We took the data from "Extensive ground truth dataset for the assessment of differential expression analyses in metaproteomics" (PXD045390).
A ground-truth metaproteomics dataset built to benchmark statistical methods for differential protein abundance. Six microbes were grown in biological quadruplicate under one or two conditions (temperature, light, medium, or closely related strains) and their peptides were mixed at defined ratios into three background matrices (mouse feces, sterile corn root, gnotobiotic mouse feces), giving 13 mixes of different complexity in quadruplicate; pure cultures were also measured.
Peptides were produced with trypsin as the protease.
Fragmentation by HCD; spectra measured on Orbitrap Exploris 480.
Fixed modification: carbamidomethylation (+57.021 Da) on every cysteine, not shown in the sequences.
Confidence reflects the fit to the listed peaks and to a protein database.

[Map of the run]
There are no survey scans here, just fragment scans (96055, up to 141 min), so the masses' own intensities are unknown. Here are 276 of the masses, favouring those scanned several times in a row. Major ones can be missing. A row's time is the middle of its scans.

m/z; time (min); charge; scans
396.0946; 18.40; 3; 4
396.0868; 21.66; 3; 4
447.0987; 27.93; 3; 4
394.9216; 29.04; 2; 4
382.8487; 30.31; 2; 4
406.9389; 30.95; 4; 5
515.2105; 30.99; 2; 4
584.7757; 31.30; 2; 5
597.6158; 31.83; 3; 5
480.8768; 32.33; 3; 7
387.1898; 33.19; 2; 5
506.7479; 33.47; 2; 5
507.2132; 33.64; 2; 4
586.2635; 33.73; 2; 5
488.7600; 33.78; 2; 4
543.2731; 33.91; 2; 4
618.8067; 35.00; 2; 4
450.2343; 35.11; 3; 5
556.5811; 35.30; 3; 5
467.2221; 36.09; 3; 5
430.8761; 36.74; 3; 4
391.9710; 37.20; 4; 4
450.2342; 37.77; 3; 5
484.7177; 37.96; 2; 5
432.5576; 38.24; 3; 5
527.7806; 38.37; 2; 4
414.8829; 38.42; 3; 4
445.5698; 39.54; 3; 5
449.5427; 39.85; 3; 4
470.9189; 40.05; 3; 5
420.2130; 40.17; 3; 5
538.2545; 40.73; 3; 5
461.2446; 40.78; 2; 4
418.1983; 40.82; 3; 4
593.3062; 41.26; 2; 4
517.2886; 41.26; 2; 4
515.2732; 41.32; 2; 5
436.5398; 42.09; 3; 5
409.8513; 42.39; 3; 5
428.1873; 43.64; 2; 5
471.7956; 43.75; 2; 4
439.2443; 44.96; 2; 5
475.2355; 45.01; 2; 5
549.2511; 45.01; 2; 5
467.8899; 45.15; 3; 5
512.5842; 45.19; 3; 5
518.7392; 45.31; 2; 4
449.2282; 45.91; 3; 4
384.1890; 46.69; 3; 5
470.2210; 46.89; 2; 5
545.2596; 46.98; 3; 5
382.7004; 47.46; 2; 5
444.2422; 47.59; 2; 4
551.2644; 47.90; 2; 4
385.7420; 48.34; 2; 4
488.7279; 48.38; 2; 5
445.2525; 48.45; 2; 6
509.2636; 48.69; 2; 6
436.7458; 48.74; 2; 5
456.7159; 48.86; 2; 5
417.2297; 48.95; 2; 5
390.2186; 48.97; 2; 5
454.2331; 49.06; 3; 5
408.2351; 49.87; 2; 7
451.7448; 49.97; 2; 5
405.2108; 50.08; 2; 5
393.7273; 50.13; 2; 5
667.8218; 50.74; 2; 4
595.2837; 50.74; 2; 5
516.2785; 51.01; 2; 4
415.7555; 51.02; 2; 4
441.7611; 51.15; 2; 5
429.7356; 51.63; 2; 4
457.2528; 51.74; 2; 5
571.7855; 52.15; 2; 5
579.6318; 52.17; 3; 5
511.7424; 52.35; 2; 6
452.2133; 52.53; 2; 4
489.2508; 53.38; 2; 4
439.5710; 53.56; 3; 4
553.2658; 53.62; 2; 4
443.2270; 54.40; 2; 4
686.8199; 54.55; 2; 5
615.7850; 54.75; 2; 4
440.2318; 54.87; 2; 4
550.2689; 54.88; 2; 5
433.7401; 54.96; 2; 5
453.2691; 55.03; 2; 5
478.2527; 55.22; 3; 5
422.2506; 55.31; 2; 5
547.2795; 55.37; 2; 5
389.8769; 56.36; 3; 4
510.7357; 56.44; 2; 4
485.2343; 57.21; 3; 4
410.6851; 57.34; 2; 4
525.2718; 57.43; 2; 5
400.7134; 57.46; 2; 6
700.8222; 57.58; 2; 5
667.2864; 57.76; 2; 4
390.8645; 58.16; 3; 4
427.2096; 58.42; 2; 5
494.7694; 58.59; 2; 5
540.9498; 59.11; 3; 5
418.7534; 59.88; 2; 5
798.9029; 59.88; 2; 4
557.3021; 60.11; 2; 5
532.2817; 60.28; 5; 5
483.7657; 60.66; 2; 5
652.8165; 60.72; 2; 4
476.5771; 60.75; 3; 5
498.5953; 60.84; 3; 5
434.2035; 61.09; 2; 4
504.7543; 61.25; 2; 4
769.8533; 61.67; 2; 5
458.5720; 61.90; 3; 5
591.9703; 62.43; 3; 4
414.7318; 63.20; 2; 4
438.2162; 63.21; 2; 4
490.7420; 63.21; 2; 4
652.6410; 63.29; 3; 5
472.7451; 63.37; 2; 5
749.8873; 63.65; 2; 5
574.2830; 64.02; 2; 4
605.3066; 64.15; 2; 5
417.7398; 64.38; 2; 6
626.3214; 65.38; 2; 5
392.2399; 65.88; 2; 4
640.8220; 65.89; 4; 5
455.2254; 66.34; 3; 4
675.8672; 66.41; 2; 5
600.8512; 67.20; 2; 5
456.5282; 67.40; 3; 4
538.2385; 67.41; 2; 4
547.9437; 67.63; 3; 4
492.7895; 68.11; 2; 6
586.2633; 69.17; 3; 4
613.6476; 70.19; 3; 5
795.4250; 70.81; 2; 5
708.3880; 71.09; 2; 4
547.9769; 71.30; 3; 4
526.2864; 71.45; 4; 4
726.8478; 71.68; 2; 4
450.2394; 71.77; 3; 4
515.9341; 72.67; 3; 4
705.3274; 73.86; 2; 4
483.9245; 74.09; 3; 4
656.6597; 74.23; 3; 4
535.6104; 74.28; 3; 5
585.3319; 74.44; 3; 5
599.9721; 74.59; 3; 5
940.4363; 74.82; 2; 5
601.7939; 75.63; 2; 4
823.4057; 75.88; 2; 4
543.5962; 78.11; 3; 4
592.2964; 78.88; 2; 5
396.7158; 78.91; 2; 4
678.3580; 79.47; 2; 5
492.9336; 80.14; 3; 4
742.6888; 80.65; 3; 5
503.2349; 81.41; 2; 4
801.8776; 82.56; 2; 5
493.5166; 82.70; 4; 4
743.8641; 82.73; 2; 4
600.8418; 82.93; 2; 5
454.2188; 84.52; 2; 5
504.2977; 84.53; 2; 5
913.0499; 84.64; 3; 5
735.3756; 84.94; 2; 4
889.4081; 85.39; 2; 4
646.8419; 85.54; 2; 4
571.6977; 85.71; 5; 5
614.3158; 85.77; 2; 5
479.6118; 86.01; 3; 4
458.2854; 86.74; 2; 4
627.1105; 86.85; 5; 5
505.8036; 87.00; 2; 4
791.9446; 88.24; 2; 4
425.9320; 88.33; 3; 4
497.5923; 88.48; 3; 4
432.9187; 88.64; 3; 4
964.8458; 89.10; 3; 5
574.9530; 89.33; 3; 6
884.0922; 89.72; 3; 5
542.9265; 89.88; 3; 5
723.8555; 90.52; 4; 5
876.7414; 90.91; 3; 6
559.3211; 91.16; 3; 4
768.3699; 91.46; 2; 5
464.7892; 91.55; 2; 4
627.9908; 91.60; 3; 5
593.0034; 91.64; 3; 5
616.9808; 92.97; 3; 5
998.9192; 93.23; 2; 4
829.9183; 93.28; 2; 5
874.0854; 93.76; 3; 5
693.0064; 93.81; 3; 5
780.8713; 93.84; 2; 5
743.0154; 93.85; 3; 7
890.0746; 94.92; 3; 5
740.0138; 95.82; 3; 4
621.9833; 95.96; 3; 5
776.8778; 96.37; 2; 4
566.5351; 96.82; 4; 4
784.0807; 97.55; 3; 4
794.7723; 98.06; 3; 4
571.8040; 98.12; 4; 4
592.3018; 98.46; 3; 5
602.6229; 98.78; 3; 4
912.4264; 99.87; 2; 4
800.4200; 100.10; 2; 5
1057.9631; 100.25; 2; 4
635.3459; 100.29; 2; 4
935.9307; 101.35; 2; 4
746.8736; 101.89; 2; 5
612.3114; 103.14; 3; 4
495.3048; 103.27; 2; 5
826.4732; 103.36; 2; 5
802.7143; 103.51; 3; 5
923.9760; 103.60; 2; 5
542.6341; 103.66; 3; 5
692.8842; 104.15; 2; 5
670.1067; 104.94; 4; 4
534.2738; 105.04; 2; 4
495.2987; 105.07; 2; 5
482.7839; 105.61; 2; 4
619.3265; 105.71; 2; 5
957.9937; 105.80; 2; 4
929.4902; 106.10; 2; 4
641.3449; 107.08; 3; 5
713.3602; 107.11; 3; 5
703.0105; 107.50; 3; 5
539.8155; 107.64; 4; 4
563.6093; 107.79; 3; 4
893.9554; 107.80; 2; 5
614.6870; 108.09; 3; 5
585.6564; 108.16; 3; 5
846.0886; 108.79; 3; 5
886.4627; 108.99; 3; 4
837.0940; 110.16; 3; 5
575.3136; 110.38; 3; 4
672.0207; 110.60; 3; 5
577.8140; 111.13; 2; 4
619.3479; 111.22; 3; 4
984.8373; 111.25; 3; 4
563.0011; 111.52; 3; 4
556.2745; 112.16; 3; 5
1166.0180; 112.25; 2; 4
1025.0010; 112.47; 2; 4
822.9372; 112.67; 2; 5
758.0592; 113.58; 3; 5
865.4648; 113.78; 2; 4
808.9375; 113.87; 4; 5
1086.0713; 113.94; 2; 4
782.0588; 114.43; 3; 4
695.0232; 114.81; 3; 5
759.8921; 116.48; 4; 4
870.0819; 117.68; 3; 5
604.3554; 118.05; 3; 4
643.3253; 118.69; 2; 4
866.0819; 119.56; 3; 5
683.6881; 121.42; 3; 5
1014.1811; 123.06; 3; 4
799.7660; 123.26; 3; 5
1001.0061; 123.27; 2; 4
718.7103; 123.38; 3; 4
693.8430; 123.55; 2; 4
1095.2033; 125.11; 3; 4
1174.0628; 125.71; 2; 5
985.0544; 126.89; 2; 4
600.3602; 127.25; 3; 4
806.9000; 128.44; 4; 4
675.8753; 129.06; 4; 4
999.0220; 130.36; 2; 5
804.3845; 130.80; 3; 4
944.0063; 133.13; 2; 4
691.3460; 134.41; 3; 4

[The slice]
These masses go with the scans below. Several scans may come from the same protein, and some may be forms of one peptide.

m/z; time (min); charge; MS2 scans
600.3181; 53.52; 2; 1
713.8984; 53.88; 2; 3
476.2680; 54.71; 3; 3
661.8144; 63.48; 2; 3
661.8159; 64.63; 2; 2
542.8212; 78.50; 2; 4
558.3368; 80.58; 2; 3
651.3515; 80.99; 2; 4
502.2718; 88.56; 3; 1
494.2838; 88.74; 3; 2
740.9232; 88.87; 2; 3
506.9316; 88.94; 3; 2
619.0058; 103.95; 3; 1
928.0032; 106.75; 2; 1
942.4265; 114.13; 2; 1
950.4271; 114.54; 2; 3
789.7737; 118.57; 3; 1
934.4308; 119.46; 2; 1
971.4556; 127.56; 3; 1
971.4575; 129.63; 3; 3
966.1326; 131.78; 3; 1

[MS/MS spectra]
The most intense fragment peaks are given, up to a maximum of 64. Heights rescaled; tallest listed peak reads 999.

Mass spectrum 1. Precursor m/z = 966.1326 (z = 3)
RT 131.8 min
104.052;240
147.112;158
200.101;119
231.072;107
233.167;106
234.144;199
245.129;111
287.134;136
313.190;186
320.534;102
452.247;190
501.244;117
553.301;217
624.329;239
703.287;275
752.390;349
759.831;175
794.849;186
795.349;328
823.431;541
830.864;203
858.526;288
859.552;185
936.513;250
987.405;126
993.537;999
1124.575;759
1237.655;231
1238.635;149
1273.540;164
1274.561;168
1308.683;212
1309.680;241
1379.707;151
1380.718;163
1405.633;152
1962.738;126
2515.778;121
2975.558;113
Possible identities: {"QAIDDDSNQTGQMLAALMGIAQATFASK": "firm"}
Explained peaks: M immonium at 104.052, y1 at 147.112, b2 at 200.101, y2 at 234.144, int(ML) at 245.129, int(QTG) at 287.134, b3 at 313.190, y4 at 452.247, y5 at 553.301, y6 at 624.329, y7 at 752.390, y8 at 823.431, y9 at 936.513, b9 at 987.405, y10 at 993.537, y11 at 1124.575, y12 at 1237.655, b12 at 1273.540, y13 at 1308.683, y13 isotope at 1309.680

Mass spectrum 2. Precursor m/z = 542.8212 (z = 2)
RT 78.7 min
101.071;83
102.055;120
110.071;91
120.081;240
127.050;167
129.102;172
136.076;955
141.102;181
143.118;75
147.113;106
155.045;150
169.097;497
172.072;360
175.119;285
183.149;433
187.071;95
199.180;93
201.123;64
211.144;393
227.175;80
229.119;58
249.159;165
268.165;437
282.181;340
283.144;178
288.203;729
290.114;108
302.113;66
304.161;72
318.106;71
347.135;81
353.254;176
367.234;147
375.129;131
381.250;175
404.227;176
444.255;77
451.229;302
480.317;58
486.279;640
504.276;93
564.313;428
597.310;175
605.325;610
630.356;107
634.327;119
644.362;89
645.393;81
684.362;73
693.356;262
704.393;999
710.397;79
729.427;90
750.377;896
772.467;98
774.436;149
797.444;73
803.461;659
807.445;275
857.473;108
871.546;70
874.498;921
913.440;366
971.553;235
Possible identities: {"LPAVVTTDLR": "firm"}
Explained peaks: int(PA-CO) at 141.102, int(PA) at 169.097, y1 at 175.119, a2 at 183.149, int(VT) at 201.123, b2 at 211.144, int(DL) at 229.119, int(PAV) at 268.165, b3 at 282.181, y2 at 288.203, a4 at 353.254, int(PAVV) at 367.234, b4 at 381.250, b5 at 480.317, y9++ at 486.279, y4 at 504.276, y5 at 605.325, y6 at 704.393, b8 at 797.444, y7 at 803.461, y8-NH3 at 857.473, y8 at 874.498, y9 at 971.553

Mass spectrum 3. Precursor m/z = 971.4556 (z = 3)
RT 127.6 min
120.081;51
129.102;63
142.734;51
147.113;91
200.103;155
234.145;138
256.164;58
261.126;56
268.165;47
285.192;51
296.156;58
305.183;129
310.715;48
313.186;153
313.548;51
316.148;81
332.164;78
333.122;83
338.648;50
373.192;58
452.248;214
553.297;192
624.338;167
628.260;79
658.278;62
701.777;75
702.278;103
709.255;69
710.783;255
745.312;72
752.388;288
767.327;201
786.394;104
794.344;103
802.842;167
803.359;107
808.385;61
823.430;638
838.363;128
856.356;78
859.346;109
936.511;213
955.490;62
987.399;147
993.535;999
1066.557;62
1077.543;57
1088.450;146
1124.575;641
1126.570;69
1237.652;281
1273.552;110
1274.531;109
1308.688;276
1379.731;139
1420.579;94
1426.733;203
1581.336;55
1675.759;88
Relative to scan 1, this peptide measures about 15.97 Da heavier. Recurring here: that scan's y6, y7, y8, y9, y10, y11, y12 and y13.
Possible identities: {"QAIDDDSNQTGQM(+15.99)LAALMGIAQATFASK": "good"}
Explained peaks: F immonium at 120.081, y1-H2O at 129.102, y1 at 147.113, b2 at 200.103, y2 at 234.145, int(LAA) at 256.164, int(M(+15.99)L) at 261.126, a3 at 285.192, b3-NH3 at 296.156, y3 at 305.183, b3 at 313.186, int(M(+15.99)LA) at 332.164, int(GQM(+15.99)) at 333.122, int(ALMG) at 373.192, y4 at 452.248, y5 at 553.297, y6 at 624.338, b6 at 658.278, b7 at 745.312, y7 at 752.388, y8 at 823.430, b8 at 859.346, y9 at 936.511, b9 at 987.399, y10 at 993.535, b10 at 1088.450, y11 at 1124.575, y12 at 1237.652, b12 at 1273.552, y13 at 1308.688, y14 at 1379.731, b13 at 1420.579

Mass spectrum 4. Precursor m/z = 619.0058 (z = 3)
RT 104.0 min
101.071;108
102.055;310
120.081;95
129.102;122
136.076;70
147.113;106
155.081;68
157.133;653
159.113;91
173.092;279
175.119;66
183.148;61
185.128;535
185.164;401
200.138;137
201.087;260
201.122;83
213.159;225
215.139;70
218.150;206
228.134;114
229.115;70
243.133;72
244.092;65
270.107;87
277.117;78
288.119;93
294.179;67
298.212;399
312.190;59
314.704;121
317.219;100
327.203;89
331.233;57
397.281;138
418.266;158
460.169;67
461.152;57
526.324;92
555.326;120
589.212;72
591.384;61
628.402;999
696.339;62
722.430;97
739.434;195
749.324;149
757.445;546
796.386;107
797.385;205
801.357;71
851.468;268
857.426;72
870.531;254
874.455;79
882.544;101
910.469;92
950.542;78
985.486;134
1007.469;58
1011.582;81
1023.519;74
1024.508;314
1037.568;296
Possible identities: {"AILVETDDQIEPLTVAK": "firm"}
Explained peaks: Q immonium at 101.071, E immonium at 102.055, y1-H2O at 129.102, y1 at 147.113, a2 at 157.133, y3++ at 159.113, b2 at 185.128, int(LV-CO) at 185.164, y2-H2O at 200.138, y2-NH3 at 201.122, int(LV) at 213.159, int(LT) at 215.139, y2 at 218.150, int(IE) at 243.133, int(DQ) at 244.092, int(PLT-H2O) at 294.179, b3 at 298.212, int(PLT) at 312.190, y6++ at 314.704, y3 at 317.219, b4 at 397.281, y4 at 418.266, int(TDDQ) at 460.169, int(ETDD) at 461.152, b5 at 526.324, y6 at 628.402, y7-H2O at 739.434, y7 at 757.445, b8 at 857.426, y8 at 870.531, b9 at 985.486

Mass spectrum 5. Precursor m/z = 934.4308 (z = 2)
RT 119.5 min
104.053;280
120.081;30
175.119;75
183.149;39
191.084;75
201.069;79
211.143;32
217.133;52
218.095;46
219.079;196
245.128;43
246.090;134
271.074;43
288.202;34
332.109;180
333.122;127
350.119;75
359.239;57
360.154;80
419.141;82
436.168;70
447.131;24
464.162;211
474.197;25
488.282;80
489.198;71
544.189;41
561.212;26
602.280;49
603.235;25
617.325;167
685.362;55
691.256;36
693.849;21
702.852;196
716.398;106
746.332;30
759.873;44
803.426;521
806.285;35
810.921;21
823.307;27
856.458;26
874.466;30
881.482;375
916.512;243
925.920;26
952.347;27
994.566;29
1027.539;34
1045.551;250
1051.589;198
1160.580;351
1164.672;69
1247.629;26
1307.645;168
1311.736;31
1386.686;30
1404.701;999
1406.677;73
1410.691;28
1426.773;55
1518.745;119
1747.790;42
Possible identities: {"MSMNPFDEISVEEALR": "firm"}
Explained peaks: M immonium at 104.053, F immonium at 120.081, y1 at 175.119, a2 at 191.084, b2-H2O at 201.069, int(PF-CO) at 217.133, int(MN-CO) at 218.095, b2 at 219.079, int(PF) at 245.128, int(MN) at 246.090, y2 at 288.202, b3-H2O at 332.109, int(SMN) at 333.122, b3 at 350.119, y3 at 359.239, int(PFD) at 360.154, a4 at 436.168, b4 at 464.162, int(NPFD) at 474.197, y4 at 488.282, int(PFDE) at 489.198, b5-NH3 at 544.189, b5 at 561.212, int(PFDEI) at 602.280, y5 at 617.325, b6-NH3 at 691.256, y12-H2O++ at 693.849, y12++ at 702.852, y6 at 716.398, y13++ at 759.873, y7 at 803.426, b7-NH3 at 806.285, b7 at 823.307, y8 at 916.512, p-NH3++ at 925.920, b8 at 952.347, y9-H2O at 1027.539, y9 at 1045.551, y10 at 1160.580, y11 at 1307.645, y12-H2O at 1386.686, y12 at 1404.701, y13 at 1518.745
Likely also present: IAGTVDFIGIPVPNAVER/2 at m/z 934.52, with y6 at 685.362, b9 at 874.466, y8 at 881.482, y9 at 994.566, y10 at 1051.589, y11 at 1164.672, y12 at 1311.736, y13 at 1426.773

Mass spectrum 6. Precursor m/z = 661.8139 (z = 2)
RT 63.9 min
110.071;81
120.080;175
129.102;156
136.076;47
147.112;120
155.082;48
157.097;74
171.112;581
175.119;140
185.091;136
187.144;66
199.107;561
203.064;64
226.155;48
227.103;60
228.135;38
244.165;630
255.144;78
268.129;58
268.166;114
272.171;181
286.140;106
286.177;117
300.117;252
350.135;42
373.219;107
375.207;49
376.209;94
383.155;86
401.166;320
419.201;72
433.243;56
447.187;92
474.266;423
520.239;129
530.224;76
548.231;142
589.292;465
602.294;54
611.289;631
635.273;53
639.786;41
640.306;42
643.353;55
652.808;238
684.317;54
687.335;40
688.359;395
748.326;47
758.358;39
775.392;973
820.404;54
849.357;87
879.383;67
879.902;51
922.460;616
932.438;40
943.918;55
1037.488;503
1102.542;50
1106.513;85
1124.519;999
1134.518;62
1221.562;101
Possible identities: {"TPSDFSVDTTPR": "firm"}
Explained peaks: F immonium at 120.080, int(PS-CO) at 157.097, a2 at 171.112, y1 at 175.119, int(PS) at 185.091, b2 at 199.107, int(SD) at 203.064, y2-NH3 at 255.144, b3-H2O at 268.129, y2 at 272.171, b3 at 286.140, int(PSD) at 300.117, int(SDF) at 350.135, y3 at 373.219, b4-H2O at 383.155, b4 at 401.166, int(PSDF) at 447.187, y4 at 474.266, a5 at 520.239, b5-H2O at 530.224, b5 at 548.231, y5 at 589.292, y11++ at 611.289, p-H2O++ at 652.808, y6 at 688.359, y7 at 775.392, b8 at 849.357, y8 at 922.460, y9 at 1037.488, y10-H2O at 1106.513, y10 at 1124.519, y11 at 1221.562

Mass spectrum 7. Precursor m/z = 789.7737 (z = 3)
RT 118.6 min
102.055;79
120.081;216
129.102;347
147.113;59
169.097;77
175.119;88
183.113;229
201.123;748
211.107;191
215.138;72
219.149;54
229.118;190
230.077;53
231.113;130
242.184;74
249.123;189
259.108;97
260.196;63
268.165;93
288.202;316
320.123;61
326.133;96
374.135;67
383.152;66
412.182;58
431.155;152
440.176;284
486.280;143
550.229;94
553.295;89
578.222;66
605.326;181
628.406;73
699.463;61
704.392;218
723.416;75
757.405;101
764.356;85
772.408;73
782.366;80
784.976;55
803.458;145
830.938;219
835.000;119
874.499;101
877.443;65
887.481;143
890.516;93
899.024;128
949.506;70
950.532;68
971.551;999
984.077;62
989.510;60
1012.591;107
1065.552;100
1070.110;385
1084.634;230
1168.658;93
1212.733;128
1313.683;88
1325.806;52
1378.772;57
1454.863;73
Against scan 2, this peptide measures about 1282.67 Da heavier. Shared peaks include that scan's y1, y2, y5, y6, y7, y8, y9 and y9++.
Possible identities: {"EVDGGLQTIEIKLPAVVTTDLR": "firm"}
Explained peaks: a1 at 102.055, int(PA) at 169.097, y1 at 175.119, a2 at 201.123, b2-H2O at 211.107, int(TI) at 215.138, b2 at 229.118, int(DGG) at 230.077, int(IK) at 242.184, int(PAV) at 268.165, y2 at 288.202, b3-H2O at 326.133, b4-H2O at 383.152, b5-H2O at 440.176, y9++ at 486.280, y5 at 605.326, y6 at 704.392, b8-H2O at 782.366, y7 at 803.458, y15++ at 835.000, y8 at 874.499, y16-NH3++ at 890.516, y16++ at 899.024, y9 at 971.551, y18++ at 984.077, y19++ at 1012.591, y20++ at 1070.110, y10 at 1084.634, y11 at 1212.733, y12 at 1325.806, y13 at 1454.863

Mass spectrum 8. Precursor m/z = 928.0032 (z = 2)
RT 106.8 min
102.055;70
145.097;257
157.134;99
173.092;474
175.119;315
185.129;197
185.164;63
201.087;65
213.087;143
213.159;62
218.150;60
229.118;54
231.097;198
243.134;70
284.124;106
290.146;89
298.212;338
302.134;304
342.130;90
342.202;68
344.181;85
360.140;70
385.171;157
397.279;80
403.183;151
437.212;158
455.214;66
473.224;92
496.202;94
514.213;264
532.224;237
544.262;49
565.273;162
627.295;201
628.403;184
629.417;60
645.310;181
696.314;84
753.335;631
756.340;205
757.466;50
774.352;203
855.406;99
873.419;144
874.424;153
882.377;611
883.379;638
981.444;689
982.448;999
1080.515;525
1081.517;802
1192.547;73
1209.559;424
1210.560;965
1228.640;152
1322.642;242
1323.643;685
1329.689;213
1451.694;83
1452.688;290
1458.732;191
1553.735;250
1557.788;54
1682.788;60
Same neutral mass as scan 4, at another charge, but 3 min later. The peaks in common include scan 4's b2, b3, b4, y2 and y6.
Possible identities: {"AILVETDDQIEPLTVAK": "fair", "AILVETEDQVEPLTVAK": "speculative"}
Explained peaks (top candidate): E immonium at 102.055, a2 at 157.134, b2 at 185.129, y2 at 218.150, b3 at 298.212, b4 at 397.279, y6 at 628.403, y11 at 1228.640, y12 at 1329.689, y13 at 1458.732, y14 at 1557.788
Likely also present: TAETELEVVEGMQFDR/2 at m/z 927.43, with b2 at 173.092, y1 at 175.119, y2 at 290.146, b3 at 302.134, b4 at 403.183, y3 at 437.212, b5 at 532.224, y4 at 565.273, b6 at 645.310, y5 at 696.314, y6 at 753.335, b7 at 774.352, b8 at 873.419, y7 at 882.377, y8 at 981.444, y9 at 1080.515, y10 at 1209.559, y11 at 1322.642

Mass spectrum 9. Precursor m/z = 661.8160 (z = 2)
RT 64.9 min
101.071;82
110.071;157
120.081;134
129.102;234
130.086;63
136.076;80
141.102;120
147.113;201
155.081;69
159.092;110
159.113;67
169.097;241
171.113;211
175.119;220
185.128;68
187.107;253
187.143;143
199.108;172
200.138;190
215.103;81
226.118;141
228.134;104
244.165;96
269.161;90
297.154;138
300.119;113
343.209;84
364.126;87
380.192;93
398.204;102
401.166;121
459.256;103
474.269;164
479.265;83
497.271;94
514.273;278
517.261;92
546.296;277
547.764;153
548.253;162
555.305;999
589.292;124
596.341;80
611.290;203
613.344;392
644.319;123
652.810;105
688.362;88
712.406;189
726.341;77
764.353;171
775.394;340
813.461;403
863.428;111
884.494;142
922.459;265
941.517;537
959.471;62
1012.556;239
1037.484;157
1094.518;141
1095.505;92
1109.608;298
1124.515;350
Same precursor as scan 6. Recurring here: scan 6's y4, y5, y6, y7, y8, y9, y10 and y11++.
Possible identities: {"TPSDFSVDTTPR": "firm"}
Explained peaks: F immonium at 120.081, a2 at 171.113, y1 at 175.119, b2 at 199.108, int(PSD) at 300.119, b4 at 401.166, y4 at 474.269, y5 at 589.292, y11++ at 611.290, p-H2O++ at 652.810, y6 at 688.362, y7 at 775.394, y8 at 922.459, y9 at 1037.484, y10 at 1124.515
Likely also present: DVPAGATVVGNPAR/2 at m/z 662.35, with b2 at 215.103, y3 at 343.209, y5 at 514.273, y6 at 613.344, y7 at 712.406, y8 at 813.461, y9 at 884.494, y10 at 941.517, y11 at 1012.556, y12 at 1109.608

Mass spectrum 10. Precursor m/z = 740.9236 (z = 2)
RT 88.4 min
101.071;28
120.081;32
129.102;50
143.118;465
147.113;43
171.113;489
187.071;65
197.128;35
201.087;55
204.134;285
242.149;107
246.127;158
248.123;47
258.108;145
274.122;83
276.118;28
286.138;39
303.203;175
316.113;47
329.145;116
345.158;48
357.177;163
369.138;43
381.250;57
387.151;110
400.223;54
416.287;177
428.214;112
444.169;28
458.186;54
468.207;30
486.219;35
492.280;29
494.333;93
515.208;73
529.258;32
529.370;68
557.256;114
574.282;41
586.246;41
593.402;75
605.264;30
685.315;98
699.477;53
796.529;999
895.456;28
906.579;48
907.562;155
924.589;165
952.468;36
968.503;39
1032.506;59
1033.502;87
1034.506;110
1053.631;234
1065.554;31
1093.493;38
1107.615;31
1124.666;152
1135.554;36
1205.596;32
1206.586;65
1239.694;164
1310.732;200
Possible identities: {"GIADAEQPGLIIVGK": "fair", "AVADAEQPGLIIVGK": "speculative"}
Explained peaks (top candidate): Q immonium at 101.071, y1-H2O at 129.102, a2 at 143.118, y1 at 147.113, b2 at 171.113, int(AD) at 187.071, int(AE) at 201.087, y2 at 204.134, b3 at 242.149, int(EQ) at 258.108, y3 at 303.203, int(DAE) at 316.113, int(AEQ) at 329.145, b4 at 357.177, int(PGLI) at 381.250, int(ADAE) at 387.151, y4 at 416.287, b5 at 428.214, int(DAEQ) at 444.169, int(PGLII) at 494.333, a6 at 529.258, y5 at 529.370, b6 at 557.256, int(PGLIIV) at 593.402, b7 at 685.315, y7 at 699.477, y8 at 796.529, y9-NH3 at 907.562, y9 at 924.589, b10 at 952.468, y10 at 1053.631, b11 at 1065.554, y11 at 1124.666, y12 at 1239.694, y13 at 1310.732

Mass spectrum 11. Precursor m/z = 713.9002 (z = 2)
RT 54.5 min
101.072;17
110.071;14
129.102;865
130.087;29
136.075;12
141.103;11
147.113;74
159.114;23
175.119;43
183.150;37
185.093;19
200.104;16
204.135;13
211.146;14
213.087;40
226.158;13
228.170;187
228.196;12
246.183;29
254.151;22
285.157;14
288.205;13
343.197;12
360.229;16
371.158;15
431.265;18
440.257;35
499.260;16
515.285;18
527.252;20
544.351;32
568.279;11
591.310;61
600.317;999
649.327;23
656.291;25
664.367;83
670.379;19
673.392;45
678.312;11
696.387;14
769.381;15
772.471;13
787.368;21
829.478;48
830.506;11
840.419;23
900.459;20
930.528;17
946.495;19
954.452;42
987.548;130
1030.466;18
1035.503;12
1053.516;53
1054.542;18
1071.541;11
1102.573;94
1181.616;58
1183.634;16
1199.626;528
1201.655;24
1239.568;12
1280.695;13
Possible identities: {"VKPDGTGVELANVK": "firm"}
Explained peaks: y1-H2O at 129.102, y1-NH3 at 130.087, y1 at 147.113, int(PD-CO) at 185.093, b2-NH3 at 211.146, int(PD) at 213.087, int(KP) at 226.158, b2 at 228.170, y2 at 246.183, int(ANV) at 285.157, y3-NH3 at 343.197, y3 at 360.229, int(PDGT) at 371.158, y4 at 431.265, b4 at 440.257, y5 at 544.351, b12++ at 591.310, y12++ at 600.317, y13++ at 664.367, y6 at 673.392, y7 at 772.471, y8 at 829.478, y9 at 930.528, y10 at 987.548, y11 at 1102.573, b12 at 1181.616, y12 at 1199.626, b13 at 1280.695

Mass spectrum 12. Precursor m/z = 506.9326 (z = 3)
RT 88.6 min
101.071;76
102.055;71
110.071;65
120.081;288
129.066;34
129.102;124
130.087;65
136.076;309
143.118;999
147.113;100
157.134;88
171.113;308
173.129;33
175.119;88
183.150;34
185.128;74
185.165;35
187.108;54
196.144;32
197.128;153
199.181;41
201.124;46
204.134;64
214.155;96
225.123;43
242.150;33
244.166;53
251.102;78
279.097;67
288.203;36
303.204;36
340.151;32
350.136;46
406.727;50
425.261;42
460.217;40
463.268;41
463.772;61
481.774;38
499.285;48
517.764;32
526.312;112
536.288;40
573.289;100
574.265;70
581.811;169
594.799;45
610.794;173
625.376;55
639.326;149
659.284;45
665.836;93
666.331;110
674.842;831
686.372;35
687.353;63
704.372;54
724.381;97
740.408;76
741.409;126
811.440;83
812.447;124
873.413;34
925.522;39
Possible identities: {"AVADAEQPGLIIVGK with a calcium ion in place of two protons (+37.947 Da) (unlocalised)": "good"}
Explained peaks: Q immonium at 101.071, y1-H2O at 129.102, y1-NH3 at 130.087, a2 at 143.118, y1 at 147.113, b2 at 171.113, y2-NH3 at 187.108, y2 at 204.134, a3 at 214.155, b3 at 242.150, y3 at 303.204, y11++ at 581.811, y12++ at 639.326, y13-H2O++ at 665.836, y13-NH3++ at 666.331, y13++ at 674.842, y14++ at 724.381

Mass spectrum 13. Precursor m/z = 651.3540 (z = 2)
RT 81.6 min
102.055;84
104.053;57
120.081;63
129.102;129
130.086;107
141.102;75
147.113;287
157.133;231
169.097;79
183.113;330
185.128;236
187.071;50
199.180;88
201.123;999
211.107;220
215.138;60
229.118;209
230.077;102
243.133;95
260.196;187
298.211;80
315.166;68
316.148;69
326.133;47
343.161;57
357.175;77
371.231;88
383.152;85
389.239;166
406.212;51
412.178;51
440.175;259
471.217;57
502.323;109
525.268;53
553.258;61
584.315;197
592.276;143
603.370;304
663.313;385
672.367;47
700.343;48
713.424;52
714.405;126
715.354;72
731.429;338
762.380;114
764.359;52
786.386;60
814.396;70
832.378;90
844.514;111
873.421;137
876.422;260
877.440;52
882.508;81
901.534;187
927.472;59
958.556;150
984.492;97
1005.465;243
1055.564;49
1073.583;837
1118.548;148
Possible identities: {"EVDGGLQTIEIK": "firm"}
Explained peaks: a1 at 102.055, y1-H2O at 129.102, y1-NH3 at 130.086, y1 at 147.113, a2 at 201.123, b2-H2O at 211.107, int(TI) at 215.138, b2 at 229.118, int(DGG) at 230.077, int(IE) at 243.133, y2 at 260.196, a3 at 316.148, b3-H2O at 326.133, int(DGGL) at 343.161, y3-H2O at 371.231, b4-H2O at 383.152, y3 at 389.239, b5-H2O at 440.175, y4 at 502.323, b6-H2O at 553.258, y5 at 603.370, y6-H2O at 713.424, y6-NH3 at 714.405, y6 at 731.429, y7 at 844.514, y8 at 901.534, y9 at 958.556, y10-H2O at 1055.564, y10 at 1073.583
Likely also present: ALLENVAGEMGAK/2 at m/z 651.84, with b2 at 185.128, b3 at 298.211, y4 at 406.212, y6 at 592.276, y7 at 663.313, y8 at 762.380, y9 at 876.422, y10 at 1005.465, y11 at 1118.548

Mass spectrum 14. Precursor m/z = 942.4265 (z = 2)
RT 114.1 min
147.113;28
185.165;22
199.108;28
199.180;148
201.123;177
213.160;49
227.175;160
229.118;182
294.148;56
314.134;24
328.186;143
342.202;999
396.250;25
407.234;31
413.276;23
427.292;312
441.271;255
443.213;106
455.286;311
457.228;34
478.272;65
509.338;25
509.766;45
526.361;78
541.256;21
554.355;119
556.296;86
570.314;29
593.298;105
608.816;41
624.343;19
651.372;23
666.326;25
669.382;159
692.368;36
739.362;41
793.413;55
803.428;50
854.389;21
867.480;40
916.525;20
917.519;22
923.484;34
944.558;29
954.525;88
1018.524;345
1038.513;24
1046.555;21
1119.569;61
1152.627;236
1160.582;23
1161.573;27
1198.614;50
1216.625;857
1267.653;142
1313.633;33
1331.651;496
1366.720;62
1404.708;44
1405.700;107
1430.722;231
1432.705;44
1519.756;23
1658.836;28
Possible identities: {"M(+15.99)SMNPFDEISVEEALR": "tentative", "MSM(+15.99)NPFDEISVEEALR": "tentative"}
Explained peaks (top candidate): y7 at 803.428, y8 at 916.525, y10 at 1160.582, y12 at 1404.708
Likely also present: LLDIVDPTPQTVDALM(+15.99)K/2 at m/z 943.00, with y1 at 147.113, b2 at 227.175, y2 at 294.148, b3 at 342.202, y3 at 407.234, b4 at 455.286, y4 at 478.272, b5 at 554.355, y5 at 593.298, b6 at 669.382, y6 at 692.368, y7 at 793.413, b8 at 867.480, y9 at 1018.524, y10 at 1119.569, y11 at 1216.625, y12 at 1331.651, y13 at 1430.722, y15 at 1658.836

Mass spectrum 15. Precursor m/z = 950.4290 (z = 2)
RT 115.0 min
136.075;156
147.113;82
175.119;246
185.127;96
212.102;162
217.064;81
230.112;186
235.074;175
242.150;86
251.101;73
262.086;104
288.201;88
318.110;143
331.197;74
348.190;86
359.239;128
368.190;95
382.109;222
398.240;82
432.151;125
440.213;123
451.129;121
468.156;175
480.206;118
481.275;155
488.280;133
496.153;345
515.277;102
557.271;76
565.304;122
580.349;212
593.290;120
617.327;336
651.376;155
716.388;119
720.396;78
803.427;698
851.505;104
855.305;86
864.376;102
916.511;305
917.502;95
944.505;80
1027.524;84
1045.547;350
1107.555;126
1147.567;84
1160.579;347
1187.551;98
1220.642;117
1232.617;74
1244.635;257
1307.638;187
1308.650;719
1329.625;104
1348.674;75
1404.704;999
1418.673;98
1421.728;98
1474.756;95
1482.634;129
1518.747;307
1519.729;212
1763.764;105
Relative to scan 5, the neutral mass is about 32.00 Da heavier. Shared peaks include scan 5's y6, y7, y8, y9, y10, y11, y12 and y13. Shifted by that mass: scan 5's b3 to 382.109, b4 to 496.153, b7 to 855.305.
Possible identities: {"M(+15.99)SM(+15.99)NPFDEISVEEALR": "firm"}
Explained peaks: y1 at 175.119, int(AL) at 185.127, int(NP) at 212.102, b2-H2O at 217.064, b2 at 235.074, int(M(+15.99)N) at 262.086, y2 at 288.201, b3-CH4SO at 318.110, y3 at 359.239, b3 at 382.109, b4-CH4SO at 432.151, a4 at 468.156, y4 at 488.280, b4 at 496.153, y5 at 617.327, y6 at 716.388, y7 at 803.427, b7 at 855.305, y8 at 916.511, y9-H2O at 1027.524, y9 at 1045.547, y10 at 1160.579, y11 at 1307.638, y12 at 1404.704, y13 at 1518.747

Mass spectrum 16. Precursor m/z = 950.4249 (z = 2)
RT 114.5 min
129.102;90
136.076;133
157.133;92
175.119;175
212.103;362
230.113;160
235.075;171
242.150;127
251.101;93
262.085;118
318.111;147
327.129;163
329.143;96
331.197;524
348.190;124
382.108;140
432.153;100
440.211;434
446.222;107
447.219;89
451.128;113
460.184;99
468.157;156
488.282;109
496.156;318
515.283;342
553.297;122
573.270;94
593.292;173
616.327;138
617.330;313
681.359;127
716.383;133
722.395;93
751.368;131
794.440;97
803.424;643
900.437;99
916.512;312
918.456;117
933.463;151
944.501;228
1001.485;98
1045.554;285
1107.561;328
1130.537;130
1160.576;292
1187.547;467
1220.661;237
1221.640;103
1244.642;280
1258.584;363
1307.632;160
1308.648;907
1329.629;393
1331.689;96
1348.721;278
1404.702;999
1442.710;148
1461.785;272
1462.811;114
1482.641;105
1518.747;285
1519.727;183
The same precursor as scan 15 and at about the same time. Shared peaks include scan 15's y6, y7, y8, y9, y10, y11, y12 and y13.
Possible identities: {"M(+15.99)SM(+15.99)NPFDEISVEEALR": "firm"}
Explained peaks: y1 at 175.119, b2 at 235.075, b3-CH4SO at 318.111, b3 at 382.108, b4-CH4SO at 432.153, a4 at 468.157, y4 at 488.282, b4 at 496.156, y5 at 617.330, y6 at 716.383, y13-NH3++ at 751.368, y7 at 803.424, y8 at 916.512, y9 at 1045.554, y10 at 1160.576, y11 at 1307.632, y12 at 1404.702, y13 at 1518.747

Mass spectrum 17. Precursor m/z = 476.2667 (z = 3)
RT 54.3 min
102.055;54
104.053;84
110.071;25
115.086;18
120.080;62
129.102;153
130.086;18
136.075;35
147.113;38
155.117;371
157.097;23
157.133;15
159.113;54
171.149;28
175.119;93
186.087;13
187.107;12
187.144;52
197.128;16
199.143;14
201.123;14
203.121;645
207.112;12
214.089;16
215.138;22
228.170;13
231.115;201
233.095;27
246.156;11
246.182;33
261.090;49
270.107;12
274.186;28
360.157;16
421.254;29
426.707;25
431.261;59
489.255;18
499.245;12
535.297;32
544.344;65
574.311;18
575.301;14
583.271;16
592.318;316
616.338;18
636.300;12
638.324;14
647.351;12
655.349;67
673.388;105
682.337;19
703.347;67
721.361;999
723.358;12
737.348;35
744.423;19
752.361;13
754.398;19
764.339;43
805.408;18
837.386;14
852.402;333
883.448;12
The same neutral mass as scan 11, in a different charge state and at about the same time. Recurring here: that scan's b2, y1, y2, y4, y5 and y6.
Possible identities: {"VKPDGTGVELANVK": "good"}
Explained peaks: E immonium at 102.055, y1-H2O at 129.102, y1-NH3 at 130.086, y1 at 147.113, b2 at 228.170, y2 at 246.182, y4 at 431.261, y5 at 544.344, b7-NH3 at 638.324, b7 at 655.349, y6 at 673.388, b8 at 754.398, b9 at 883.448
Likely also present: VMEGNFVR/2 at m/z 476.24, with y1 at 175.119, b2 at 231.115, y2 at 274.186, b3 at 360.157, y3 at 421.254, y4 at 535.297, y5 at 592.318, y6 at 721.361, y7 at 852.402

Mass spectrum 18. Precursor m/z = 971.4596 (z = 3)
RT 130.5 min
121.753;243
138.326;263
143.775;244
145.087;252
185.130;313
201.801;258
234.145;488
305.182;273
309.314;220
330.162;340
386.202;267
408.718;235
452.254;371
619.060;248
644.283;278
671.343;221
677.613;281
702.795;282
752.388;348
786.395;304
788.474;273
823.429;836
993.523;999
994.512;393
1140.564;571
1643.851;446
The same precursor as scan 3, but 3 min later. A modification may sit on another residue here, which would move the fragments between the two sites. The peaks in common include scan 3's y2, y3, y4, y7, y8 and y10.
Possible identities: {"QAIDDDSNQTGQMLAALM(+15.99)GIAQATFASK": "good"}
Explained peaks: int(AI) at 185.130, y2 at 234.145, y3 at 305.182, y4 at 452.254, y7 at 752.388, y8 at 823.429, y10 at 993.523, y11 at 1140.564

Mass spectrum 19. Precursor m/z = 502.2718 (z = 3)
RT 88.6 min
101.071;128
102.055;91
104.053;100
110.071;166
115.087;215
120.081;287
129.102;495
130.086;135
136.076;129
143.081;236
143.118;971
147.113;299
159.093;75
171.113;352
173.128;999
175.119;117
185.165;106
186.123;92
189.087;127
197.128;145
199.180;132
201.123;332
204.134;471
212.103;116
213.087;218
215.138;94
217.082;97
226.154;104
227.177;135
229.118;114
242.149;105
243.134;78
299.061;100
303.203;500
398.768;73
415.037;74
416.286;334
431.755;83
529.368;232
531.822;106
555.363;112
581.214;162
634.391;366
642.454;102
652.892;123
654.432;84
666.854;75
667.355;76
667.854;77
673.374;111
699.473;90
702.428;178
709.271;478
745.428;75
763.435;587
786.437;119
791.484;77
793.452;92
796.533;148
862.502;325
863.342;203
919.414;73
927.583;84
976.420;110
Compared with scan 12, the neutral mass is about 13.98 Da lighter. Shared peaks include that scan's b2, b3, y1, y2 and y3. Shifted by that mass, divided by the ion's charge: that scan's y13++ to 667.854.
Possible identities: {"AVADAEQPGLIIVGK and an aluminium ion in place of three protons (+23.958 Da), position not fixed by the fragments": "good"}
Explained peaks: Q immonium at 101.071, y1-H2O at 129.102, y1-NH3 at 130.086, a2 at 143.118, y1 at 147.113, b2 at 171.113, y2-H2O at 186.123, y2 at 204.134, b3 at 242.149, y3 at 303.203, y8++ at 398.768, y4 at 416.286, y5 at 529.368, b6 at 581.214, y6 at 642.454, y13++ at 667.854, y7 at 699.473, b7 at 709.271, y8 at 796.533, b9 at 863.342, b10 at 976.420

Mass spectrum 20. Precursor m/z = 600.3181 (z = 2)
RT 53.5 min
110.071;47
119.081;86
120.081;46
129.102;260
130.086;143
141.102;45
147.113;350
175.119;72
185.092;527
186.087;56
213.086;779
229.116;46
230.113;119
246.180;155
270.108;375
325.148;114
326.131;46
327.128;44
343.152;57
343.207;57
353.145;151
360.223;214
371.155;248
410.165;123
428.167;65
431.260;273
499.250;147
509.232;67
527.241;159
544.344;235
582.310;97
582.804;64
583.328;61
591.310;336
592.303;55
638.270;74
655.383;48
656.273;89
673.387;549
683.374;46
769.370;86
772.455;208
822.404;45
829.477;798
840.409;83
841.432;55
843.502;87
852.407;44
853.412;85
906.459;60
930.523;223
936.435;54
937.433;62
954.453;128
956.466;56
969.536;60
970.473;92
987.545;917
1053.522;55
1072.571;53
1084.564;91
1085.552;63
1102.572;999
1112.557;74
Relative to scan 17, the neutral mass is about 227.16 Da lighter. Recurring here: that scan's y1, y2, y4, y5 and y6. Shifted by that mass: that scan's b8 to 527.241 (b6 here).
Possible identities: {"PDGTGVELANVK": "firm"}
Explained peaks: y1-H2O at 129.102, y1-NH3 at 130.086, y1 at 147.113, a2 at 185.092, int(AN) at 186.087, b2 at 213.086, int(VE) at 229.116, y2 at 246.180, b3 at 270.108, b4-H2O at 353.145, y3 at 360.223, b4 at 371.155, b5-H2O at 410.165, y4 at 431.260, a6 at 499.250, b6-H2O at 509.232, b6 at 527.241, y5 at 544.344, p-H2O++ at 591.310, b7-H2O at 638.270, y6 at 673.387, b8 at 769.370, y7 at 772.455, b9-H2O at 822.404, y8 at 829.477, b9 at 840.409, y9 at 930.523, b10-H2O at 936.435, b10-H2O isotope at 937.433, b10 at 954.453, y10-H2O at 969.536, y10 at 987.545, b11 at 1053.522, y11-H2O at 1084.564, y11-NH3 at 1085.552, y11 at 1102.572

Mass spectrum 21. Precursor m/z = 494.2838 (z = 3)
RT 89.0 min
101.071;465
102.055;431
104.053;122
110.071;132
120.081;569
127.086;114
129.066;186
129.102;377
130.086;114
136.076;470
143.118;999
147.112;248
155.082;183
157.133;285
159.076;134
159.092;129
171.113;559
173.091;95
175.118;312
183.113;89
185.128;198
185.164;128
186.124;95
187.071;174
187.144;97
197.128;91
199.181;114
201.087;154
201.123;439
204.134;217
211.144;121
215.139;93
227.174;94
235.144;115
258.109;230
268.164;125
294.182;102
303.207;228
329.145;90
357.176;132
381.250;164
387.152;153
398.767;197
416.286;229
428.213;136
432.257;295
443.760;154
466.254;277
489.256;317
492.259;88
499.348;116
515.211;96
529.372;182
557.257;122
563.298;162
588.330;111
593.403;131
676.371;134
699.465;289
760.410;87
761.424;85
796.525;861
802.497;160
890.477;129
Possible identities: {"GIADAEQPGLIIVGK": "fair", "AVADAEQPGLIIVGK": "speculative"}
Explained peaks (top candidate): Q immonium at 101.071, E immonium at 102.055, y1-H2O at 129.102, y1-NH3 at 130.086, a2 at 143.118, y1 at 147.112, b2 at 171.113, y2-H2O at 186.124, y2 at 204.134, int(ADA) at 258.109, int(PGL) at 268.164, int(AEQ) at 329.145, b4 at 357.176, int(PGLI) at 381.250, int(ADAE) at 387.152, y8++ at 398.767, y4 at 416.286, b5 at 428.213, y5 at 529.372, b6 at 557.257, int(PGLIIV) at 593.403, y8 at 796.525

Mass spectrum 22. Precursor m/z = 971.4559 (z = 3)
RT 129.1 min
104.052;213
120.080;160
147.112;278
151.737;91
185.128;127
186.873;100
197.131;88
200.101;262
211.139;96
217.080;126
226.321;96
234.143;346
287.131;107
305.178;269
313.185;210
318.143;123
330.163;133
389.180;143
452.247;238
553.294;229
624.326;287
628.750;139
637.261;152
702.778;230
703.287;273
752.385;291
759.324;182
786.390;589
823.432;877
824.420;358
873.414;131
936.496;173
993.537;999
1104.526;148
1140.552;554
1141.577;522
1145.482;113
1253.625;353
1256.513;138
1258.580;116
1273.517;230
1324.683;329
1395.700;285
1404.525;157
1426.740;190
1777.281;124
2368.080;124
The same precursor as scan 3, but 2 min later. A modification may sit on another residue here, which would move the fragments between the two sites. Recurring here: scan 3's y3, y4, y5, y6, y7, y8, y9 and y10.
Possible identities: {"QAIDDDSNQTGQMLAALM(+15.99)GIAQATFASK": "good"}
Explained peaks: M immonium at 104.052, F immonium at 120.080, y1 at 147.112, int(AI) at 185.128, b2 at 200.101, y2 at 234.143, int(QTG) at 287.131, y3 at 305.178, b3 at 313.185, int(LM(+15.99)G) at 318.143, int(ALM(+15.99)G) at 389.180, y4 at 452.247, y5 at 553.294, y6 at 624.326, y7 at 752.385, y8 at 823.432, y9 at 936.496, y10 at 993.537, y11 at 1140.552, b12 at 1273.517, y13 at 1324.683, y14 at 1395.700

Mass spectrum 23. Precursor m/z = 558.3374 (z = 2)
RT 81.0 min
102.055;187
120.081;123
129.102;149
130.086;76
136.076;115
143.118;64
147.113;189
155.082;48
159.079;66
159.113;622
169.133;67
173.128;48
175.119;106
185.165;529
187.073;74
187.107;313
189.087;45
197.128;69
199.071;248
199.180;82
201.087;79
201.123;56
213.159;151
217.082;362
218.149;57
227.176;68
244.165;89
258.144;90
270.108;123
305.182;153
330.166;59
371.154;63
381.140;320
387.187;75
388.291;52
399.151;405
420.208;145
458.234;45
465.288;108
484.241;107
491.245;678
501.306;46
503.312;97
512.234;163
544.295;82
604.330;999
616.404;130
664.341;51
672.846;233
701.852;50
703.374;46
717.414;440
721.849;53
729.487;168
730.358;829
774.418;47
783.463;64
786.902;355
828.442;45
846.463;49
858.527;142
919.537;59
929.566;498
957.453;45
Possible identities: {"SVAELIDKLK": "good"}
Explained peaks: E immonium at 102.055, y1-H2O at 129.102, y1-NH3 at 130.086, y1 at 147.113, a2 at 159.113, b2 at 187.107, b3 at 258.144, b4 at 387.187, y3 at 388.291, y8++ at 465.288, y5 at 616.404, y6 at 729.487, y7 at 858.527, y8 at 929.566

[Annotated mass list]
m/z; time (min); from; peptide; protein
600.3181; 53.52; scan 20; PDGTGVELANVK; etfB1
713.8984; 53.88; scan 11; VKPDGTGVELANVK; etfB1
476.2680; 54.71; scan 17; VKPDGTGVELANVK; etfB1
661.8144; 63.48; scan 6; TPSDFSVDTTPR; etfB1
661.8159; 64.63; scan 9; TPSDFSVDTTPR; etfB1
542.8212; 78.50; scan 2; LPAVVTTDLR; etfB1
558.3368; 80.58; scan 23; SVAELIDKLK; etfB1
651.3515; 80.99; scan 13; EVDGGLQTIEIK; etfB1
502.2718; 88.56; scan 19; AVADAEQPGLIIVGK, carrying an aluminium ion in place of three protons (+23.958 Da) at an undetermined site; etfB1
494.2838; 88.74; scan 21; GIADAEQPGLIIVGK (uncertain); -
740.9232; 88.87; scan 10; GIADAEQPGLIIVGK (uncertain); -
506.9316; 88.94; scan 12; AVADAEQPGLIIVGK with a calcium ion in place of two protons (+37.947 Da); the site is not settled; etfB1
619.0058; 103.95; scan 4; AILVETDDQIEPLTVAK; etfB1
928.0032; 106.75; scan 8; AILVETDDQIEPLTVAK (uncertain); etfB1, if the peptide is right
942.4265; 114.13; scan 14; M(+15.99)SMNPFDEISVEEALR (site uncertain); etfB1
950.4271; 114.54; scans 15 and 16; M(+15.99)SM(+15.99)NPFDEISVEEALR; etfB1
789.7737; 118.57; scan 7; EVDGGLQTIEIKLPAVVTTDLR; etfB1
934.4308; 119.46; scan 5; MSMNPFDEISVEEALR; etfB1
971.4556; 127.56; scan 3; QAIDDDSNQTGQM(+15.99)LAALMGIAQATFASK; etfB1
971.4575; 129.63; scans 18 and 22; QAIDDDSNQTGQMLAALM(+15.99)GIAQATFASK; etfB1
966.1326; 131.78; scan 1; QAIDDDSNQTGQMLAALMGIAQATFASK; etfB1

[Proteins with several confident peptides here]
- Scans 1, 2, 3, 4, 5, 6, 7, 9, 11, 12, 13, 14, 15, 16, 17, 18, 19, 20, 22 and 23: 11 peptides of Electron transfer flavoprotein subunit beta (etfB1, Q1MB77, Rhizobium johnstonii). These scans cover residues 19-48, 83-99, 103-145, 158-179, 203-214 and 234-243 of its 249 residues. Scan 8 may belong here too.